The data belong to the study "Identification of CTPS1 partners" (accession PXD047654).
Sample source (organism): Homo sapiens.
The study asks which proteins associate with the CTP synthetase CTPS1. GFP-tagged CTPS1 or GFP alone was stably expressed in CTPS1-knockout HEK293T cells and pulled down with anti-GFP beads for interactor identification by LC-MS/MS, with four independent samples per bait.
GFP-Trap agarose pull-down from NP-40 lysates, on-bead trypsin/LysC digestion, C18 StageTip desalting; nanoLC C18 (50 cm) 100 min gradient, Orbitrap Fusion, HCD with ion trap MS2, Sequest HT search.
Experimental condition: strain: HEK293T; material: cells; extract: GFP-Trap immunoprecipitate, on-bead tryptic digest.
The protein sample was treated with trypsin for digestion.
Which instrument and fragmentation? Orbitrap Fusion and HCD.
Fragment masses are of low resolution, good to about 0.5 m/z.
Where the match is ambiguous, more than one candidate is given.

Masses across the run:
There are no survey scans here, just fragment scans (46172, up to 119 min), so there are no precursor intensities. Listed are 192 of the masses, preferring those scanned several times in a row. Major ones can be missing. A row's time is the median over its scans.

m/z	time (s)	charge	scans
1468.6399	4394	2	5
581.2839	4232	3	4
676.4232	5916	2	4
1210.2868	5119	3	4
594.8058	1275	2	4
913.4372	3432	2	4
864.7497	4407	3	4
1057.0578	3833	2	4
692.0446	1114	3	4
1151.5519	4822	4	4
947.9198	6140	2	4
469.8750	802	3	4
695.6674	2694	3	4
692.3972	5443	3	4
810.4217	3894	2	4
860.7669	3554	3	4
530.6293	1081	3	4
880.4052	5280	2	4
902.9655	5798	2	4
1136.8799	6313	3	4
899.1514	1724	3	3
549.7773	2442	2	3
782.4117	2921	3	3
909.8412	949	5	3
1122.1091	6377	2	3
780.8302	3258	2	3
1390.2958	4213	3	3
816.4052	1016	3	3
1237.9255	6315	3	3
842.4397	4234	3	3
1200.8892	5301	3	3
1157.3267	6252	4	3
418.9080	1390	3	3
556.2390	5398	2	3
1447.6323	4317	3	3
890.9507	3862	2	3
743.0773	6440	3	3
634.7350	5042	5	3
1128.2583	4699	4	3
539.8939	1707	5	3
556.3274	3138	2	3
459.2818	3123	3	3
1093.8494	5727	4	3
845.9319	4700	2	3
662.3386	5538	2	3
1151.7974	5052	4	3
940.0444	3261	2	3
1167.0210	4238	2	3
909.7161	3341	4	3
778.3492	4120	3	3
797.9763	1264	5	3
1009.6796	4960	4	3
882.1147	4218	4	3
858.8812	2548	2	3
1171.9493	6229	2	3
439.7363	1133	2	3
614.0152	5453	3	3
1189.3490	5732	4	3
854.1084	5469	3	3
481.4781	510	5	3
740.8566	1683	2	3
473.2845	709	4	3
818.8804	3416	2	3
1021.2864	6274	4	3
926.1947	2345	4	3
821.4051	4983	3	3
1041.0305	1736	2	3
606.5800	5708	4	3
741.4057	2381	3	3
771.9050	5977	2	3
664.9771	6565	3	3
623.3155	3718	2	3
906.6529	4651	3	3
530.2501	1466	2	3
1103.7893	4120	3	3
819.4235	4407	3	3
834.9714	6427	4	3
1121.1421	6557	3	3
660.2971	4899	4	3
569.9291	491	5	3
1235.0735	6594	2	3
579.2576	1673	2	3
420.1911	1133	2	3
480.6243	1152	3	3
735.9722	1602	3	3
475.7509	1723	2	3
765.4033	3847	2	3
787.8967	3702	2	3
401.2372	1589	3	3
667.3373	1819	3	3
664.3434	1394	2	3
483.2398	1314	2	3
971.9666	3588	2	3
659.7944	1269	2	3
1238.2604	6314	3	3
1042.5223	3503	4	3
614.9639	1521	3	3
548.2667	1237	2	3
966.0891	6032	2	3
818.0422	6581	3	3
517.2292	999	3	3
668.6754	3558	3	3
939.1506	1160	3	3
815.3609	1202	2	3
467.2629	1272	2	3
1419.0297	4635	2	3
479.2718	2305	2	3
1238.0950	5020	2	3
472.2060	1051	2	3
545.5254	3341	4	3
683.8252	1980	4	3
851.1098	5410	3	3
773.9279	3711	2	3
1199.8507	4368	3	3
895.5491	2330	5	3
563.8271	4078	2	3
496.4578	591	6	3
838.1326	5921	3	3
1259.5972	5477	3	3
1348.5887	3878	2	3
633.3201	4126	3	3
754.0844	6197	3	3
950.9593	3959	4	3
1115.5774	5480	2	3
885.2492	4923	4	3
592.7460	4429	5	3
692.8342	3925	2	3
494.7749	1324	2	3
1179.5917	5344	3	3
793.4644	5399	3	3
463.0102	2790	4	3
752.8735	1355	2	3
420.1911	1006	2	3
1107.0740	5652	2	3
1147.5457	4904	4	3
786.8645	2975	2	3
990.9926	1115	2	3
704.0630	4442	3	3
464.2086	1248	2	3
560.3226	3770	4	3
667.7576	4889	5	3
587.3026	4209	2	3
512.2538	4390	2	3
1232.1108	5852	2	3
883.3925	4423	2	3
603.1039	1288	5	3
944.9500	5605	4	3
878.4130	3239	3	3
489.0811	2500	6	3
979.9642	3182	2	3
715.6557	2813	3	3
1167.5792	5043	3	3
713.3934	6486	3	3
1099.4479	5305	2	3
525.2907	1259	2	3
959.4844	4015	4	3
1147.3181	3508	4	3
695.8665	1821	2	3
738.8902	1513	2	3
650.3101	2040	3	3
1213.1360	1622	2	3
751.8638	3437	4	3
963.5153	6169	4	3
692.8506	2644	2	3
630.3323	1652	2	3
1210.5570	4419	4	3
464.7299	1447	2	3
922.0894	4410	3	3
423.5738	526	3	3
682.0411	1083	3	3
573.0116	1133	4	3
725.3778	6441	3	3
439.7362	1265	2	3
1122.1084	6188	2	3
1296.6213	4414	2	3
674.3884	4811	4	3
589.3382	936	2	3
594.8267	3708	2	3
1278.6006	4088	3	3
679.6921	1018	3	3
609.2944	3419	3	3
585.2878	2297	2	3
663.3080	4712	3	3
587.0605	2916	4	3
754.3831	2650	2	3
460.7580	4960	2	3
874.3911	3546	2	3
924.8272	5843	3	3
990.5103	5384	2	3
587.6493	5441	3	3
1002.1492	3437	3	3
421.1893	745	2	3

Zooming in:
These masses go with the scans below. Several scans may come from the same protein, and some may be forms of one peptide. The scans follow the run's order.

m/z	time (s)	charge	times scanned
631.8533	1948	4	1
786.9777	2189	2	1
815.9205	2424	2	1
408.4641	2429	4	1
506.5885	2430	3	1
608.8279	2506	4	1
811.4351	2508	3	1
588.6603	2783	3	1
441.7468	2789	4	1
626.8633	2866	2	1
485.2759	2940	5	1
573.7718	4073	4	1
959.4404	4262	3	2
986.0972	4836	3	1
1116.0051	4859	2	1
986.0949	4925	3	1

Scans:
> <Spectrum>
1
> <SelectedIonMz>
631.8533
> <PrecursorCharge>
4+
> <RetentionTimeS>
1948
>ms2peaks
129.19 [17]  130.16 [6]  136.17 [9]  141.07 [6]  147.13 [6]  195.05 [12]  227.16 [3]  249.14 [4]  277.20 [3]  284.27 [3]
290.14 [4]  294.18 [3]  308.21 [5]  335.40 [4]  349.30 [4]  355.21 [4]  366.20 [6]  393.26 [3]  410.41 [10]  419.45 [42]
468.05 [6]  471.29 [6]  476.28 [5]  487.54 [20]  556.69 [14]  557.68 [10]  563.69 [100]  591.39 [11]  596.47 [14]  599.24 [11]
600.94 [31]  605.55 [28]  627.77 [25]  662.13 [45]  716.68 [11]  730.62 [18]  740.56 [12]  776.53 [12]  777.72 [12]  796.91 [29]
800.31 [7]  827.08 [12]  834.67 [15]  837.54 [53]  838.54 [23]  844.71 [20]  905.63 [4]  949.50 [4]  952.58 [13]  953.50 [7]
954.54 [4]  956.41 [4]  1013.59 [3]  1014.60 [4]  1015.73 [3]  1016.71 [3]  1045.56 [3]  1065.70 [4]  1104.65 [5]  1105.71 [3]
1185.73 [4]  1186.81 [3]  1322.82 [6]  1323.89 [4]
Fragment matches: 563.69 [b15^3], 837.54 [y7], 662.13 [b12^2], 419.45 [y7^2], 796.91 [y21^3], 605.55 [b11^2], 627.77 [prec-H2O^4], 838.54 [y7+i], 844.71 [b15^2], 487.54 [b13^3], 730.62 [b13^2], 129.19 [y1-H2O], 596.47 [b11-H2O^2], 952.58 [y8], 195.05 [b2], 777.72 [y20^3], 740.56 [y6], 136.17 [immonium Y], 953.50 [y8+i], 147.13 [y1], 1322.82 [b12], 471.29 [b4], 308.21 [b3], 1065.70 [y9], 290.14 [b3-H2O], 1323.89 [b12+i], 335.40 [y5^2]
Leading candidate: HGLYLPTRVTAIHIDPATHRQK
P(correct): 99%
Protein: Fatty acid synthase (FASN, P49327)

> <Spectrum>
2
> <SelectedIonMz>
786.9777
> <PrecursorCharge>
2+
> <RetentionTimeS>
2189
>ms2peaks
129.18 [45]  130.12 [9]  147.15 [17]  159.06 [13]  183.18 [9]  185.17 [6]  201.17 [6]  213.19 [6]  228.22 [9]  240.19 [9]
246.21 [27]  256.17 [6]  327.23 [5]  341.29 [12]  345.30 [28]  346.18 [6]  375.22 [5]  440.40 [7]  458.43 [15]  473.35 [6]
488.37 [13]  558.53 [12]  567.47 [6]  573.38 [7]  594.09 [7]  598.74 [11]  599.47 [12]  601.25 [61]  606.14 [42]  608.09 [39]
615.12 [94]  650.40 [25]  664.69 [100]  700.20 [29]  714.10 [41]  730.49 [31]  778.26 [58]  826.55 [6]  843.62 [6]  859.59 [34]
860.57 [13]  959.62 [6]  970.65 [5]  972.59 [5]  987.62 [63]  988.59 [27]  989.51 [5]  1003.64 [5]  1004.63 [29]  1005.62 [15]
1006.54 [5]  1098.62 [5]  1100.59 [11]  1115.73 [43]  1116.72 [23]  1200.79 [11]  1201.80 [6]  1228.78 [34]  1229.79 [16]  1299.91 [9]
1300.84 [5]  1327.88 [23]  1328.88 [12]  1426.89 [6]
Fragment matches: 664.69 [b11^2 or y11-H2O^2], 615.12 [b10^2], 987.62 [b8], 601.25 [b5], 778.26 [prec-H2O^2], 129.18 [a1], 1115.73 [b9], 714.10 [b12^2], 1228.78 [b10], 859.59 [b7], 730.49 [b6], 700.20 [y12-H2O^2], 345.30 [y3], 246.21 [y2], 988.59 [b8+i], 1327.88 [b11], 1116.72 [b9+i], 147.15 [y1], 1229.79 [b10+i], 458.43 [y4], 488.37 [b4], 860.57 [b7+i], 558.53 [b9^2], 1200.79 [a10], 228.22 [b2], 440.40 [y4-H2O], 573.38 [a5], 959.62 [a8], 826.55 [y7-NH3], 1426.89 [b12], 843.62 [y7], 1098.62 [b9-NH3], 972.59 [y8], 327.23 [y3-H2O], 970.65 [b8-NH3], 375.22 [b3]
Leading candidate: RAFLIEEQKIVVK
P(correct): 99%
Protein: Large ribosomal subunit protein eL34 (RPL34, P49207)

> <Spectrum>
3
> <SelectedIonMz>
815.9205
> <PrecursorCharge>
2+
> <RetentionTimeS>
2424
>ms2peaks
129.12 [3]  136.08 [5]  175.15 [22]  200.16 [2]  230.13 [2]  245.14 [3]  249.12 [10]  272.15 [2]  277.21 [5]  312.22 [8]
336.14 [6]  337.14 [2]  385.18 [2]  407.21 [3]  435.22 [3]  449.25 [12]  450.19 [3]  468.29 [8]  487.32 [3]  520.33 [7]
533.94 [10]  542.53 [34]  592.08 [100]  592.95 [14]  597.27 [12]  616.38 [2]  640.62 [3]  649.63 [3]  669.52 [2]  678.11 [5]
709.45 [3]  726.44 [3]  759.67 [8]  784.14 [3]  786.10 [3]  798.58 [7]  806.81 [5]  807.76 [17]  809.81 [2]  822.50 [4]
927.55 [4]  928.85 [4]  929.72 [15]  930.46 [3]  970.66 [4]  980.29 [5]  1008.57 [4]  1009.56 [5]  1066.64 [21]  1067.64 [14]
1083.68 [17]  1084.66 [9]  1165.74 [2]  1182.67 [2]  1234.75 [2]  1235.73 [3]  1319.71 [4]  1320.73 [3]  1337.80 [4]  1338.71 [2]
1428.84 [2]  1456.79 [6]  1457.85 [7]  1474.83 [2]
Fragment matches: 592.08 [y9^2], 542.53 [y8^2], 175.15 [y1], 1066.64 [y8-NH3], 1083.68 [y8], 807.76 [prec-NH3^2], 1067.64 [y8-NH3+i], 449.25 [b4], 597.27 [y4], 249.12 [a2], 1084.66 [y8+i], 468.29 [y3], 312.22 [y2], 520.33 [a5], 1457.85 [b12+i], 1456.79 [b12], 136.08 [immonium Y], 277.21 [b2], 1319.71 [b11], 822.50 [y6-NH3], 709.45 [y5-NH3], 726.44 [y5], 1320.73 [b11+i], 450.19 [b4+i], 1428.84 [a12], 1165.74 [y9-NH3], 1182.67 [y9]
Leading candidate: LYGDVPFIEERHR
P(correct): 99%
Protein: CTP synthase 2 (CTPS2, Q9NRF8)

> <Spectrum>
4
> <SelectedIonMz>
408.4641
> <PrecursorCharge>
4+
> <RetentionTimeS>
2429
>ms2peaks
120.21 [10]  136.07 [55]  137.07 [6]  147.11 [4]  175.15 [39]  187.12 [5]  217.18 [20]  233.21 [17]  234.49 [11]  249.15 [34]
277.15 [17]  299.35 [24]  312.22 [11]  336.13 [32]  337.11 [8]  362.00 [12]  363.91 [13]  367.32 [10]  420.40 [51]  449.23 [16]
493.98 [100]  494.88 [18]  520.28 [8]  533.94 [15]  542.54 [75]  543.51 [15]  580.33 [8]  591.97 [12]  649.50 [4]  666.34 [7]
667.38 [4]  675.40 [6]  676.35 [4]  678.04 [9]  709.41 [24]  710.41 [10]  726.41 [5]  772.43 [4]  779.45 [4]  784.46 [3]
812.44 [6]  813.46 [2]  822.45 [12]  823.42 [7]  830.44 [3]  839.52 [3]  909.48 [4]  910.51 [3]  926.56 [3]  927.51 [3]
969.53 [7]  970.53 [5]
The same neutral mass as scan 3, in a different charge state and at about the same time. Shared peaks include scan 3's b2, b4, y1, y2, y5, y8^2 and y9^2.
Fragment matches: 493.98 [y7^2], 542.54 [y8^2], 136.07 [immonium Y], 420.40 [y6^2], 175.15 [y1], 249.15 [a2], 299.35 [y4^2], 709.41 [y5-NH3], 277.15 [b2], 449.23 [b4], 363.91 [y5^2], 591.97 [y9^2], 362.00 [y8^3], 822.45 [y6-NH3], 312.22 [y2], 710.41 [y5-NH3+i], 120.21 [immonium F], 678.04 [y11^2], 520.28 [a5], 580.33 [y4-NH3], 969.53 [y7-NH3], 823.42 [y6-NH3+i], 726.41 [y5], 970.53 [y7-NH3+i], 649.50 [y10^2], 839.52 [y6]
Leading candidate: LYGDVPFIEERHR
P(correct): 99%
Protein: CTP synthase 2 (CTPS2, Q9NRF8)

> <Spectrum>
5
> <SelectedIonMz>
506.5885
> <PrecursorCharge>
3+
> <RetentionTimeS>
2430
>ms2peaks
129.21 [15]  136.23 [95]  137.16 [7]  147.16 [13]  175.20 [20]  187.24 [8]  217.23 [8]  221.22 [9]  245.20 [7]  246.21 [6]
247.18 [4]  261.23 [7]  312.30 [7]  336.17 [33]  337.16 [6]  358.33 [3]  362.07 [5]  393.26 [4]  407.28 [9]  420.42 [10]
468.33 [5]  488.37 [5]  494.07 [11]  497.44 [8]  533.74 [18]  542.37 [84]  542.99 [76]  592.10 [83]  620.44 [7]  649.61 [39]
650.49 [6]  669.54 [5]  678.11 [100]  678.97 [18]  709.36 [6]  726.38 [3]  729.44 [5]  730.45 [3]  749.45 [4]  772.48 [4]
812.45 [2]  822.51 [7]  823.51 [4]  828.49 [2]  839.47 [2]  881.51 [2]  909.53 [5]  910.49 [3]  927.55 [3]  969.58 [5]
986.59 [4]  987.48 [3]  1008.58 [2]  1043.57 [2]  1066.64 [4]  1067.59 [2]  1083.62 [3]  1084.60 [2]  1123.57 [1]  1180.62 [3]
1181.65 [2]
Relative to scan 3, this peptide measures about 113.08 Da lighter. The peaks in common include scan 3's y1, y2, y3, y5, y8, y8^2 and y9^2. Shifted by that mass: scan 3's b4 to 336.17 (b3 here).
Fragment matches: 678.11 [y11^2], 136.23 [immonium Y], 542.37 [y8^2], 592.10 [y9^2], 649.61 [y10^2], 336.17 [b3], 175.20 [y1], 533.74 [y8-H2O^2 or y8-NH3^2], 494.07 [y7^2], 420.42 [y6^2], 221.22 [b2], 407.28 [a4], 312.30 [y2], 822.51 [y6-NH3], 709.36 [y5-NH3], 468.33 [y3], 969.58 [y7-NH3], 1066.64 [y8-NH3], 986.59 [y7], 823.51 [y6-NH3+i], 1083.62 [y8], 726.38 [y5], 987.48 [y7+i], 839.47 [y6], 1067.59 [y8-NH3+i], 1084.60 [y8+i]
Leading candidate: YGDVPFIEERHR
P(correct): 99%
Protein: CTP synthase 2 (CTPS2, Q9NRF8)

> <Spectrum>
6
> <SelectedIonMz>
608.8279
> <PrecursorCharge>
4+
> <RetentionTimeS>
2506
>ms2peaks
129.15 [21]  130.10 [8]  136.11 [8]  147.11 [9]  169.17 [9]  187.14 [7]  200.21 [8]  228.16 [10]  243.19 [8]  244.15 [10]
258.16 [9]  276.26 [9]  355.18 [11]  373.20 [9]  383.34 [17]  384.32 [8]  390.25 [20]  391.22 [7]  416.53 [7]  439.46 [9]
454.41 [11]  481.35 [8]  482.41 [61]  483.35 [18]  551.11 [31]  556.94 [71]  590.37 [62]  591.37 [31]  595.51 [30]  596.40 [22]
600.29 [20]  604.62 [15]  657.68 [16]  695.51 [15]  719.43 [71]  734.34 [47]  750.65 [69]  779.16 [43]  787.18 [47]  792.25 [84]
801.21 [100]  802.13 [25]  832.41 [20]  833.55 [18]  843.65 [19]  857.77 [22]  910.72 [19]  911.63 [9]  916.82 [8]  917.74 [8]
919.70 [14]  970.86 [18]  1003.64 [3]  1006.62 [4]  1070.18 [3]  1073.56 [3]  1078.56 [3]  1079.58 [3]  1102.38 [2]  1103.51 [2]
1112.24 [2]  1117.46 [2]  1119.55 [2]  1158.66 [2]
Fragment matches: 801.21 [b15^2], 719.43 [y6], 750.65 [b14^2], 590.37 [y5], 482.41 [b4], 591.37 [y5+i], 595.51 [b5], 857.77 [b16^2], 129.15 [a1 or y1-H2O], 390.25 [y3], 600.29 [b11^2], 832.41 [y7], 910.72 [y17-H2O^2], 483.35 [b4+i], 383.34 [b3], 657.68 [b12^2], 604.62 [prec-H2O^4], 919.70 [y17^2], 454.41 [a4], 355.18 [b6^2 or a3], 373.20 [y3-NH3], 258.16 [y2-H2O], 276.26 [y2], 147.11 [y1], 136.11 [immonium Y], 391.22 [y3+i], 1070.18 [b20-H2O^2], 1119.55 [y10]
Leading candidate: RILVLNGGYRGNEGTLESINEK
P(correct): 99%
Protein: DNA/RNA-binding protein KIN17 (KIN, O60870)

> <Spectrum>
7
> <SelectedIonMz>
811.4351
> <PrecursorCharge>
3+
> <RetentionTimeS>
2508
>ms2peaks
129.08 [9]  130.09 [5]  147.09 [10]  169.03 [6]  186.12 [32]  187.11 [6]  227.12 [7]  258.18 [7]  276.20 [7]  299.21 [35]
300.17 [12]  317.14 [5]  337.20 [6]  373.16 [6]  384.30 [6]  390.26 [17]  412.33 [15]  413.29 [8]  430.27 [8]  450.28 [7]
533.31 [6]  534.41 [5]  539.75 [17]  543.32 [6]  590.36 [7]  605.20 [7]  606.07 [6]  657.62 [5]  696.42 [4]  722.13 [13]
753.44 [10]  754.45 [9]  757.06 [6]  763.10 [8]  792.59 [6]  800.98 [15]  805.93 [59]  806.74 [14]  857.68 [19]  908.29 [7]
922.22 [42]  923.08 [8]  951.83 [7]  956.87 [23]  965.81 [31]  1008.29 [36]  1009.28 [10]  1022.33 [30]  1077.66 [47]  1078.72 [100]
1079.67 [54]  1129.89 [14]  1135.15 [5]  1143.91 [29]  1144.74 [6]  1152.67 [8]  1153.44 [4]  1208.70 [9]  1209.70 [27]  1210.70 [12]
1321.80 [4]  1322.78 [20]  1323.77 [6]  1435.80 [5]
The same neutral mass as scan 6, at another charge and at about the same time. The peaks in common include that scan's b12^2, b15^2, b16^2, y1, y2, y3 and y5.
Fragment matches: 922.22 [b17^2], 965.81 [b18^2], 1022.33 [b19^2], 1143.91 [b21^2], 956.87 [b18-H2O^2 or b18-NH3^2], 857.68 [b16^2], 390.26 [y3], 800.98 [b15^2], 412.33 [b8^2], 1129.89 [y21-H2O^2], 722.13 [b13^2], 147.09 [y1], 129.08 [a1 or y1-H2O], 763.10 [b21^3], 276.20 [y2], 258.18 [y2-H2O], 590.36 [y5], 373.16 [y3-NH3], 657.62 [b12^2]
Leading candidate: RILVLNGGYRGNEGTLESINEK
P(correct): 90%
Protein: DNA/RNA-binding protein KIN17 (KIN, O60870)

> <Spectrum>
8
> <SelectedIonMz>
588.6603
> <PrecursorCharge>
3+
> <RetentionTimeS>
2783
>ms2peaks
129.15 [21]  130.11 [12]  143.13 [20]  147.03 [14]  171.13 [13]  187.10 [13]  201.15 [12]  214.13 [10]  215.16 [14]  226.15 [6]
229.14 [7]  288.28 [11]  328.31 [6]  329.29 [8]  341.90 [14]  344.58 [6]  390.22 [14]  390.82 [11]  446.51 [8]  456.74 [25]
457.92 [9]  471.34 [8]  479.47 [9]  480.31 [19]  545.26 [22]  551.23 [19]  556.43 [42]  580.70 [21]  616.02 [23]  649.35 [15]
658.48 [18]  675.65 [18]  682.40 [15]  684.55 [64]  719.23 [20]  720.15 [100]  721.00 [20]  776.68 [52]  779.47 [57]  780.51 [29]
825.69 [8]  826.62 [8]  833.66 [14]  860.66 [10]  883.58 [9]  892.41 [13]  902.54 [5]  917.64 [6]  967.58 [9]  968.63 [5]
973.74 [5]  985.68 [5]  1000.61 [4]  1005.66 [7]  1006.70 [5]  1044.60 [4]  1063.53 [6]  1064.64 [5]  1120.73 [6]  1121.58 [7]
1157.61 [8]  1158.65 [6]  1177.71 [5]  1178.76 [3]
Fragment matches: 779.47 [y6], 780.51 [y6+i], 616.02 [y10-H2O^2], 545.26 [y4], 719.23 [y12^2], 675.65 [y11^2], 682.40 [y5], 390.22 [y6^2], 215.16 [b2], 341.90 [y5^2], 187.10 [a2], 892.41 [y7], 288.28 [y2], 967.58 [b9-H2O], 1005.66 [y8], 328.31 [b3], 1120.73 [y9], 1006.70 [y8+i], 985.68 [b9], 968.63 [b9-H2O+i]
Leading candidate: VDISTKDLLPHQELR
P(correct): 99%
Protein: Activating signal cointegrator 1 (TRIP4, Q15650)

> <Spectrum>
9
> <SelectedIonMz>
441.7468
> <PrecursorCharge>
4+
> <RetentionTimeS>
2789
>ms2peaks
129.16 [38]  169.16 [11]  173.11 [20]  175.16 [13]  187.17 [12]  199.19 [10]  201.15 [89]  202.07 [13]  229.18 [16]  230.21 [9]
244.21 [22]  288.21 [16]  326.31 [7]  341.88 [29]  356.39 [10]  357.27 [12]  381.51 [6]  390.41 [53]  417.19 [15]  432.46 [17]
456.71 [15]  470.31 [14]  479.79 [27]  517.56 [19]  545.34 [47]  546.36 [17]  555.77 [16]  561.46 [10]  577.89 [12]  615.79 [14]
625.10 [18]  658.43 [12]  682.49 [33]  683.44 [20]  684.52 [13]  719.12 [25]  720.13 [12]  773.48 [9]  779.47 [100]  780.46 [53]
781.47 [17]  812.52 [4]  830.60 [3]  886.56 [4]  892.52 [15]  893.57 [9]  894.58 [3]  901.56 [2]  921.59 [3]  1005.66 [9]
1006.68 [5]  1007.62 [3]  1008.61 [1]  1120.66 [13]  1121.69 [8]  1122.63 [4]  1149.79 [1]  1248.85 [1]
Same neutral mass as scan 8, at another charge and at about the same time. The peaks in common include scan 8's y5, y5^2, y6, y6^2, y7, y8, y9 and y12^2.
Fragment matches: 779.47 [y6], 390.41 [y6^2], 780.46 [y6+i], 545.34 [y4], 682.49 [y5], 341.88 [y5^2], 479.79 [y12^3], 719.12 [y12^2], 517.56 [y13^3], 625.10 [y10^2], 546.36 [y4+i], 288.21 [y2], 555.77 [y14^3], 417.19 [y3], 892.52 [y7], 1120.66 [y9], 175.16 [y1], 187.17 [a2], 1005.66 [y8], 893.57 [y7+i], 1121.69 [y9+i], 1006.68 [y8+i], 1248.85 [y10]
Leading candidate: VDISTKDLLPHQELR
P(correct): 99%
Protein: Activating signal cointegrator 1 (TRIP4, Q15650)

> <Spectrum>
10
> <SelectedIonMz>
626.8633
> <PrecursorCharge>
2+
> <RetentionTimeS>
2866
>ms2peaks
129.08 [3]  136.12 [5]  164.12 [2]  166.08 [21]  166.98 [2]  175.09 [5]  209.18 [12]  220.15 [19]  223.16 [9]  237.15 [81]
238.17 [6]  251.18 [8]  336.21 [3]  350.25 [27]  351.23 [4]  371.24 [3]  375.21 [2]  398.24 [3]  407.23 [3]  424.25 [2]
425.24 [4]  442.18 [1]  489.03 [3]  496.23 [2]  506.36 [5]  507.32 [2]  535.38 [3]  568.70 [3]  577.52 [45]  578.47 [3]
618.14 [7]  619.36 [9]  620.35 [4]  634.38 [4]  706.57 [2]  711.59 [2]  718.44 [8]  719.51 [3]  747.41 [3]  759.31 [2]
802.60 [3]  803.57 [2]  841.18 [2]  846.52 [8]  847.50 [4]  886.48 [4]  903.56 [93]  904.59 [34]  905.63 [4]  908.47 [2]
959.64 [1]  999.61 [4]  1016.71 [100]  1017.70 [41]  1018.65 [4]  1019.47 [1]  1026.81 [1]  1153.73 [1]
Fragment matches: 1016.71 [y9], 903.56 [y8], 237.15 [b2], 577.52 [y10^2], 1017.70 [y9+i], 904.59 [y8+i], 350.25 [b3], 220.15 [b2-NH3], 209.18 [a2], 619.36 [y5], 718.44 [y6], 846.52 [y7], 175.09 [y1], 506.36 [y4], 351.23 [b3+i], 847.50 [y7+i], 620.35 [y5+i], 999.61 [y9-NH3], 886.48 [y8-NH3], 634.38 [b6], 535.38 [b5], 747.41 [b7], 407.23 [b4], 375.21 [y3]
Leading candidate: VHIGQVIMSIR
P(correct): 99%
Protein: Large ribosomal subunit protein uL16 (RPL10, P27635) (or a close relative)

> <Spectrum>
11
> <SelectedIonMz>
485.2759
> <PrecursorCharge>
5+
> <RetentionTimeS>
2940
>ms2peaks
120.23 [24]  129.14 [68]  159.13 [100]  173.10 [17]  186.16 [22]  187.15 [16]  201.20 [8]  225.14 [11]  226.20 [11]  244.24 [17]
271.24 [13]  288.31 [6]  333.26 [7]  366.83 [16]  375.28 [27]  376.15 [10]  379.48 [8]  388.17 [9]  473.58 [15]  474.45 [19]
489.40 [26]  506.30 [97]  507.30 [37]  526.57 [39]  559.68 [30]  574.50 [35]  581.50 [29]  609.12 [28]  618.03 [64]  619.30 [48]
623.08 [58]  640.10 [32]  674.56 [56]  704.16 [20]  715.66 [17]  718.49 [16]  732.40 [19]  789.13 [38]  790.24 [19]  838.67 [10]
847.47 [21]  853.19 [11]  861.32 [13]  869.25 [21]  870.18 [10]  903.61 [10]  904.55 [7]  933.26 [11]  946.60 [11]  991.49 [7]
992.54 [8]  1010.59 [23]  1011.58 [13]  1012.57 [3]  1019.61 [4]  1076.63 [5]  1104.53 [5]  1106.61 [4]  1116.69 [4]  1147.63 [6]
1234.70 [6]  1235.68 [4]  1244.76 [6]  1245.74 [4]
Relative to scan 10, the neutral mass is about 1169.63 Da heavier. The peaks in common include scan 10's y3, y4, y5, y6 and y8.
Fragment matches: 506.30 [y4], 129.14 [b2], 618.03 [y11-H2O^2], 619.30 [y5], 526.57 [b16^3], 789.13 [b16^2], 507.30 [y4+i], 640.10 [b19^3], 375.28 [y3], 120.23 [immonium F], 869.25 [y16^2], 704.16 [b14^2], 718.49 [y6], 271.24 [y2-NH3], 933.26 [y17^2], 853.19 [b17^2], 903.61 [y8], 376.15 [y3+i], 904.55 [y8+i], 333.26 [b4], 288.31 [y2], 1234.70 [y11-H2O], 1147.63 [y21^2]
Leading candidate: GAFGKPQGTVARVHIGQVIMSIR
P(correct): 99%
Protein: Large ribosomal subunit protein uL16 (RPL10, P27635) (or a close relative)

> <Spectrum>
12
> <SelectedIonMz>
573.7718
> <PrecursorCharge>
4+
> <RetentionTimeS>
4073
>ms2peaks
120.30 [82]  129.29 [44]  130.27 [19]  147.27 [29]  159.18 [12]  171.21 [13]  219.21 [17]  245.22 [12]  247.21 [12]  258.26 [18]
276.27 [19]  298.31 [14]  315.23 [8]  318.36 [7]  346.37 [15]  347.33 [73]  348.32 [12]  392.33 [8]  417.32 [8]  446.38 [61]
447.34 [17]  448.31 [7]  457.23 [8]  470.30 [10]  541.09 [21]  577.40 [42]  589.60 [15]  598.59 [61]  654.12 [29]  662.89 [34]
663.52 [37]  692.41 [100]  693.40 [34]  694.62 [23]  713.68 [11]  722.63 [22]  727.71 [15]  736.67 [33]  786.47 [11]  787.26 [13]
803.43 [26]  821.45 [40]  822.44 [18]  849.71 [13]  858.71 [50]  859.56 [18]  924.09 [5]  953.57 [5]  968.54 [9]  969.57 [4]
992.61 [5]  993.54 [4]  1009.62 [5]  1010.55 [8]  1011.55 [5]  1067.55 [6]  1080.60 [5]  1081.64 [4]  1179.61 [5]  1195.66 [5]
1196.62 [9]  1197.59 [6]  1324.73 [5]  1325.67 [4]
Fragment matches: 692.41 [y6], 120.30 [immonium F], 347.33 [y3], 446.38 [y4], 598.59 [b10^2], 858.71 [b14^2], 129.29 [y1-H2O], 577.40 [y5], 821.45 [y7], 693.40 [y6+i], 662.89 [b11^2], 736.67 [b12^2], 654.12 [b11-H2O^2 or y17-H2O^3], 147.27 [y1], 803.43 [y7-H2O], 541.09 [b9^2], 276.27 [y2], 258.26 [y2-H2O], 822.44 [y7+i], 447.34 [y4+i], 589.60 [b10-H2O^2], 298.31 [b2-NH3], 849.71 [b14-H2O^2], 159.18 [immonium W], 968.54 [y8], 315.23 [b2], 992.61 [b8-NH3], 1009.62 [b8], 924.09 [b15^2], 1195.66 [b10], 1324.73 [b11], 969.57 [y8+i], 1325.67 [b11+i]
Leading candidate: KWGFTKFNADEFEDMVAEK
P(correct): 99%
Protein: Large ribosomal subunit protein uL16 (RPL10, P27635)

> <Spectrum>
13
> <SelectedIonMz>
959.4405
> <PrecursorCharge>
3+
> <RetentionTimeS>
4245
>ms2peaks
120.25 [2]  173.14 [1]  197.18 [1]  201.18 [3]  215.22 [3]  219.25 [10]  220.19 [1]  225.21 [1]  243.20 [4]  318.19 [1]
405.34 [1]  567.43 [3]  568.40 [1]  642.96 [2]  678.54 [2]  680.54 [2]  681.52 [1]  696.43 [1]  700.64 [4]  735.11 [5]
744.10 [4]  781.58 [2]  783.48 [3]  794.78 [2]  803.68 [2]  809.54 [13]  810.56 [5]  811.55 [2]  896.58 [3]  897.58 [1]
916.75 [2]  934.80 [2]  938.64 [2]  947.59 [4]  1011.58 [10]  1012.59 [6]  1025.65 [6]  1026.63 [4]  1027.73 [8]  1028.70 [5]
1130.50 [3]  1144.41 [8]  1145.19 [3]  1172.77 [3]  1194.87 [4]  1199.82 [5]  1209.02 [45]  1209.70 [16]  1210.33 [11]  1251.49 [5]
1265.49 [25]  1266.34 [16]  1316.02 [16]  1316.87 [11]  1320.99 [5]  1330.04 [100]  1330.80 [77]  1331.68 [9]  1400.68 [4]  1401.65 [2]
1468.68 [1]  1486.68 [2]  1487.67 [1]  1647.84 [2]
Fragment matches: 1330.04 [b24^2], 1209.02 [b22^2], 1265.49 [b23^2], 809.54 [b7], 1011.58 [b9], 219.25 [y2], 1144.41 [b21^2], 1027.73 [y9], 1012.59 [b9+i], 1025.65 [y19-H2O^2], 810.56 [b7+i], 1251.49 [y22^2], 1028.70 [y9+i], 1199.82 [b22-H2O^2], 735.11 [b14-H2O^2], 744.10 [b14^2], 700.64 [b13^2], 896.58 [b8], 781.58 [a7], 120.25 [immonium F], 1486.68 [b14], 897.58 [b8+i], 1487.67 [b14+i]
Leading candidate: LSSSDRYSDASDDSFSEPRIAELEIS
P(correct): 99%
Protein: CTP synthase 2 (CTPS2, Q9NRF8)

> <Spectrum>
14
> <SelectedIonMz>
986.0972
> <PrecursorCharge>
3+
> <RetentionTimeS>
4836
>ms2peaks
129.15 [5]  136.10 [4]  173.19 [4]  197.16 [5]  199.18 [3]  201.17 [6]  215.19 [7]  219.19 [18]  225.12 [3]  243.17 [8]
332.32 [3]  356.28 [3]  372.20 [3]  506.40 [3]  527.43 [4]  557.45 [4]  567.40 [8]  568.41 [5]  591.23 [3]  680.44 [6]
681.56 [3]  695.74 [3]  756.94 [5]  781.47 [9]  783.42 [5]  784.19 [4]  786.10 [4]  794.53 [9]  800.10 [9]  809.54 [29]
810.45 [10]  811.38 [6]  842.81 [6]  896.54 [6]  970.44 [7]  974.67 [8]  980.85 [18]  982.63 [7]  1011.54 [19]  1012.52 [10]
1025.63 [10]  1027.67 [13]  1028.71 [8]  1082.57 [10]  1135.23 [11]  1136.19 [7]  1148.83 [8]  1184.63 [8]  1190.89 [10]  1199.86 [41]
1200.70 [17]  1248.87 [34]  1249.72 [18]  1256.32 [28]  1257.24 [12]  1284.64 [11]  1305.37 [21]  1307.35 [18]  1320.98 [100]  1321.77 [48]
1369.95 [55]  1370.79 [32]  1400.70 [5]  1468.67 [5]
Against scan 13, the neutral mass is about 79.97 Da heavier. The peaks in common include scan 13's b7, b8, b9, y2 and y9. Shifted by that mass, divided by the ion's charge: that scan's b22^2 to 1248.87, b23^2 to 1305.37, b24^2 to 1369.95.
Fragment matches: 1320.98 [b24-H3PO4^2], 1369.95 [b24^2], 1199.86 [b22-H3PO4^2], 1248.87 [b22^2], 809.54 [b7], 1256.32 [b23-H3PO4^2], 1305.37 [b23^2], 1011.54 [b9], 219.19 [y2], 1027.67 [y9], 1135.23 [b21-H3PO4^2], 1284.64 [b12], 810.45 [b7+i], 1012.52 [b9+i], 1025.63 [y19-H3PO4^2], 1082.57 [b10], 781.47 [a7], 1028.71 [y9+i], 1148.83 [b20^2], 896.54 [b8], 1468.67 [b14-H3PO4], 173.19 [a2], 136.10 [immonium Y], 506.40 [b9^2]
Leading candidate: LSSSDRYSDASDDS[+79.9663]FSEPRIAELEIS
P(correct): 60%
Not ruled out: LSSSDRYSDASDDSFS[+79.9663]EPRIAELEIS - 25%; LSSSDRYSDAS[+79.9663]DDSFSEPRIAELEIS - 15%
Protein: CTP synthase 2 (CTPS2, Q9NRF8)

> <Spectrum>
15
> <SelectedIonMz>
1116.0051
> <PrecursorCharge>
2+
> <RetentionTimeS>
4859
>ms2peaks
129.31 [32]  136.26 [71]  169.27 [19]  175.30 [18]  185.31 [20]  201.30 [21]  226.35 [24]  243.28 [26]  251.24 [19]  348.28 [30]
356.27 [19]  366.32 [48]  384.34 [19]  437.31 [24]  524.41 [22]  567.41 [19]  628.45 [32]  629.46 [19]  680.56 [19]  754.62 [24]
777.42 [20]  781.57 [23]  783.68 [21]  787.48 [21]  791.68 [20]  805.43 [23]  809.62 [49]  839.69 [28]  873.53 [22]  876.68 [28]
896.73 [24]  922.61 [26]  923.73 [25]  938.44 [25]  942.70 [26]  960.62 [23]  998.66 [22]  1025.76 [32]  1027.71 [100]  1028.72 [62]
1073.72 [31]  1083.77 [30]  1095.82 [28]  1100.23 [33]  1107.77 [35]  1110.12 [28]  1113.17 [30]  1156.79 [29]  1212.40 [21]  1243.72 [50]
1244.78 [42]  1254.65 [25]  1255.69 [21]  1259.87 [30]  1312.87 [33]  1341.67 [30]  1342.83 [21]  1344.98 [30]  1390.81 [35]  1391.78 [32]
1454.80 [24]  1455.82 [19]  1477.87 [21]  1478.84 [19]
Against scan 13, the neutral mass is about 645.30 Da lighter. Recurring here: scan 13's y9. Shifted by that mass, divided by the ion's charge: that scan's b8 to 251.24 (b2 here), b9 to 366.32 (b3 here), b23^2 to 942.70 (b17^2 here).
Fragment matches: 1027.71 [y9], 1028.72 [y9+i], 1243.72 [y11], 366.32 [b3], 1244.78 [y11+i], 1390.81 [y12], 1391.78 [y12+i], 348.28 [y3], 1156.79 [y10], 942.70 [b17^2], 437.31 [b4], 524.41 [b5], 201.30 [y2-H2O], 1477.87 [y13], 1478.84 [y13+i], 251.24 [b2]
Leading candidate: YSDASDDSFSEPRIAELEIS
P(correct): 99%
Protein: CTP synthase 2 (CTPS2, Q9NRF8)

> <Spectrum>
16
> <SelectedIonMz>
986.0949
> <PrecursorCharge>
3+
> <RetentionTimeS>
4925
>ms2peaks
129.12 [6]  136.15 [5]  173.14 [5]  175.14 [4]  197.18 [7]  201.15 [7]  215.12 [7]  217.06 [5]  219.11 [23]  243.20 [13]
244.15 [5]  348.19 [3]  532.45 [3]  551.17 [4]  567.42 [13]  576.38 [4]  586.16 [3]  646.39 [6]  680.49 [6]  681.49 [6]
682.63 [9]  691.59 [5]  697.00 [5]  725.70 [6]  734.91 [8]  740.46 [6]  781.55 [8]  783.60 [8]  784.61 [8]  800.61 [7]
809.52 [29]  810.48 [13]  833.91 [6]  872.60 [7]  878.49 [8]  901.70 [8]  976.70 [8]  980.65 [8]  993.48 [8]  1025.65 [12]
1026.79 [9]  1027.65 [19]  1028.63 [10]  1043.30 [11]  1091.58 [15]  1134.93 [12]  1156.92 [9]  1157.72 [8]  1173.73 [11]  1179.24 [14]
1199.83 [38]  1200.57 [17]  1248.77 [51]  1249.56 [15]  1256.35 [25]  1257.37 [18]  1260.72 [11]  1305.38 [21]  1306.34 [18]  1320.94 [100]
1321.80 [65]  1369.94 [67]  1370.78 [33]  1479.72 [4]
Relative to scan 13, the neutral mass is about 79.96 Da heavier. Recurring here: that scan's b7, y2 and y9. Moved by the same mass, divided by the ion's charge: scan 13's b8 to 976.70, b9 to 1091.58, b13^2 to 740.46, b22^2 to 1248.77, b23^2 to 1305.38.
Fragment matches: 1320.94 [b24-H3PO4^2], 1369.94 [b24^2], 1248.77 [b22^2], 1199.83 [b22-H3PO4^2], 809.52 [b7], 1256.35 [b23-H3PO4^2], 219.11 [y2], 1305.38 [b23^2], 1027.65 [y9], 1091.58 [b9], 810.48 [b7+i], 1134.93 [b21-H3PO4^2], 1025.65 [y19-H3PO4^2], 1043.30 [b19-H3PO4^2], 1028.63 [y9+i], 1156.92 [y10], 682.63 [b12^2], 878.49 [b8-H3PO4], 993.48 [b9-H3PO4], 976.70 [b8], 781.55 [a7], 734.91 [b14-H3PO4^2], 740.46 [b13^2], 646.39 [b6], 173.14 [a2], 691.59 [b13-H3PO4^2], 136.15 [immonium Y], 576.38 [b11-H3PO4^2], 1479.72 [b13], 348.19 [y3]
Leading candidate: LSSSDRYS[+79.9663]DASDDSFSEPRIAELEIS
P(correct): 55%
Not ruled out: LSS[+79.9663]SDRYSDASDDSFSEPRIAELEIS - 15%; LS[+79.9663]SSDRYSDASDDSFSEPRIAELEIS - 15%; LSSS[+79.9663]DRYSDASDDSFSEPRIAELEIS - 10%
Protein: CTP synthase 2 (CTPS2, Q9NRF8)

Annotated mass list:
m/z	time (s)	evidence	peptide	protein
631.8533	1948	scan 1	HGLYLPTRVTAIHIDPATHRQK	FASN
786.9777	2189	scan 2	RAFLIEEQKIVVK	RPL34
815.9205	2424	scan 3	LYGDVPFIEERHR	CTPS2
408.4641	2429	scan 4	LYGDVPFIEERHR	CTPS2
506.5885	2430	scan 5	YGDVPFIEERHR	CTPS2
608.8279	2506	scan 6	RILVLNGGYRGNEGTLESINEK	KIN
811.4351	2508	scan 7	RILVLNGGYRGNEGTLESINEK	KIN
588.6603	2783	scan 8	VDISTKDLLPHQELR	TRIP4
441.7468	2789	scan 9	VDISTKDLLPHQELR	TRIP4
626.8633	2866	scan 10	VHIGQVIMSIR	RPL10 (or a close relative)
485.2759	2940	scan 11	GAFGKPQGTVARVHIGQVIMSIR	RPL10 (or a close relative)
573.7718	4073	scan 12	KWGFTKFNADEFEDMVAEK	RPL10
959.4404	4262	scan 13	LSSSDRYSDASDDSFSEPRIAELEIS	CTPS2
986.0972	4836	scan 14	LSSSDRYSDASDDS[+79.9663]FSEPRIAELEIS (site uncertain)	CTPS2
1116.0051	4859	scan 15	YSDASDDSFSEPRIAELEIS	CTPS2
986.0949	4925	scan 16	LSSSDRYS[+79.9663]DASDDSFSEPRIAELEIS (site uncertain)	CTPS2

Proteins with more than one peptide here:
- Scans 3, 4, 5, 13, 14, 15 and 16: 4 peptides of CTP synthase 2 (CTPS2, Q9NRF8). These scans cover residues 467-479 and 561-586 of its 586 residues.
- Scans 10, 11 and 12: 3 peptides of Large ribosomal subunit protein uL16 (RPL10, P27635). These scans cover residues 117-139 and 170-188 of its 214 residues. 2 of the peptides could also come from a close relative.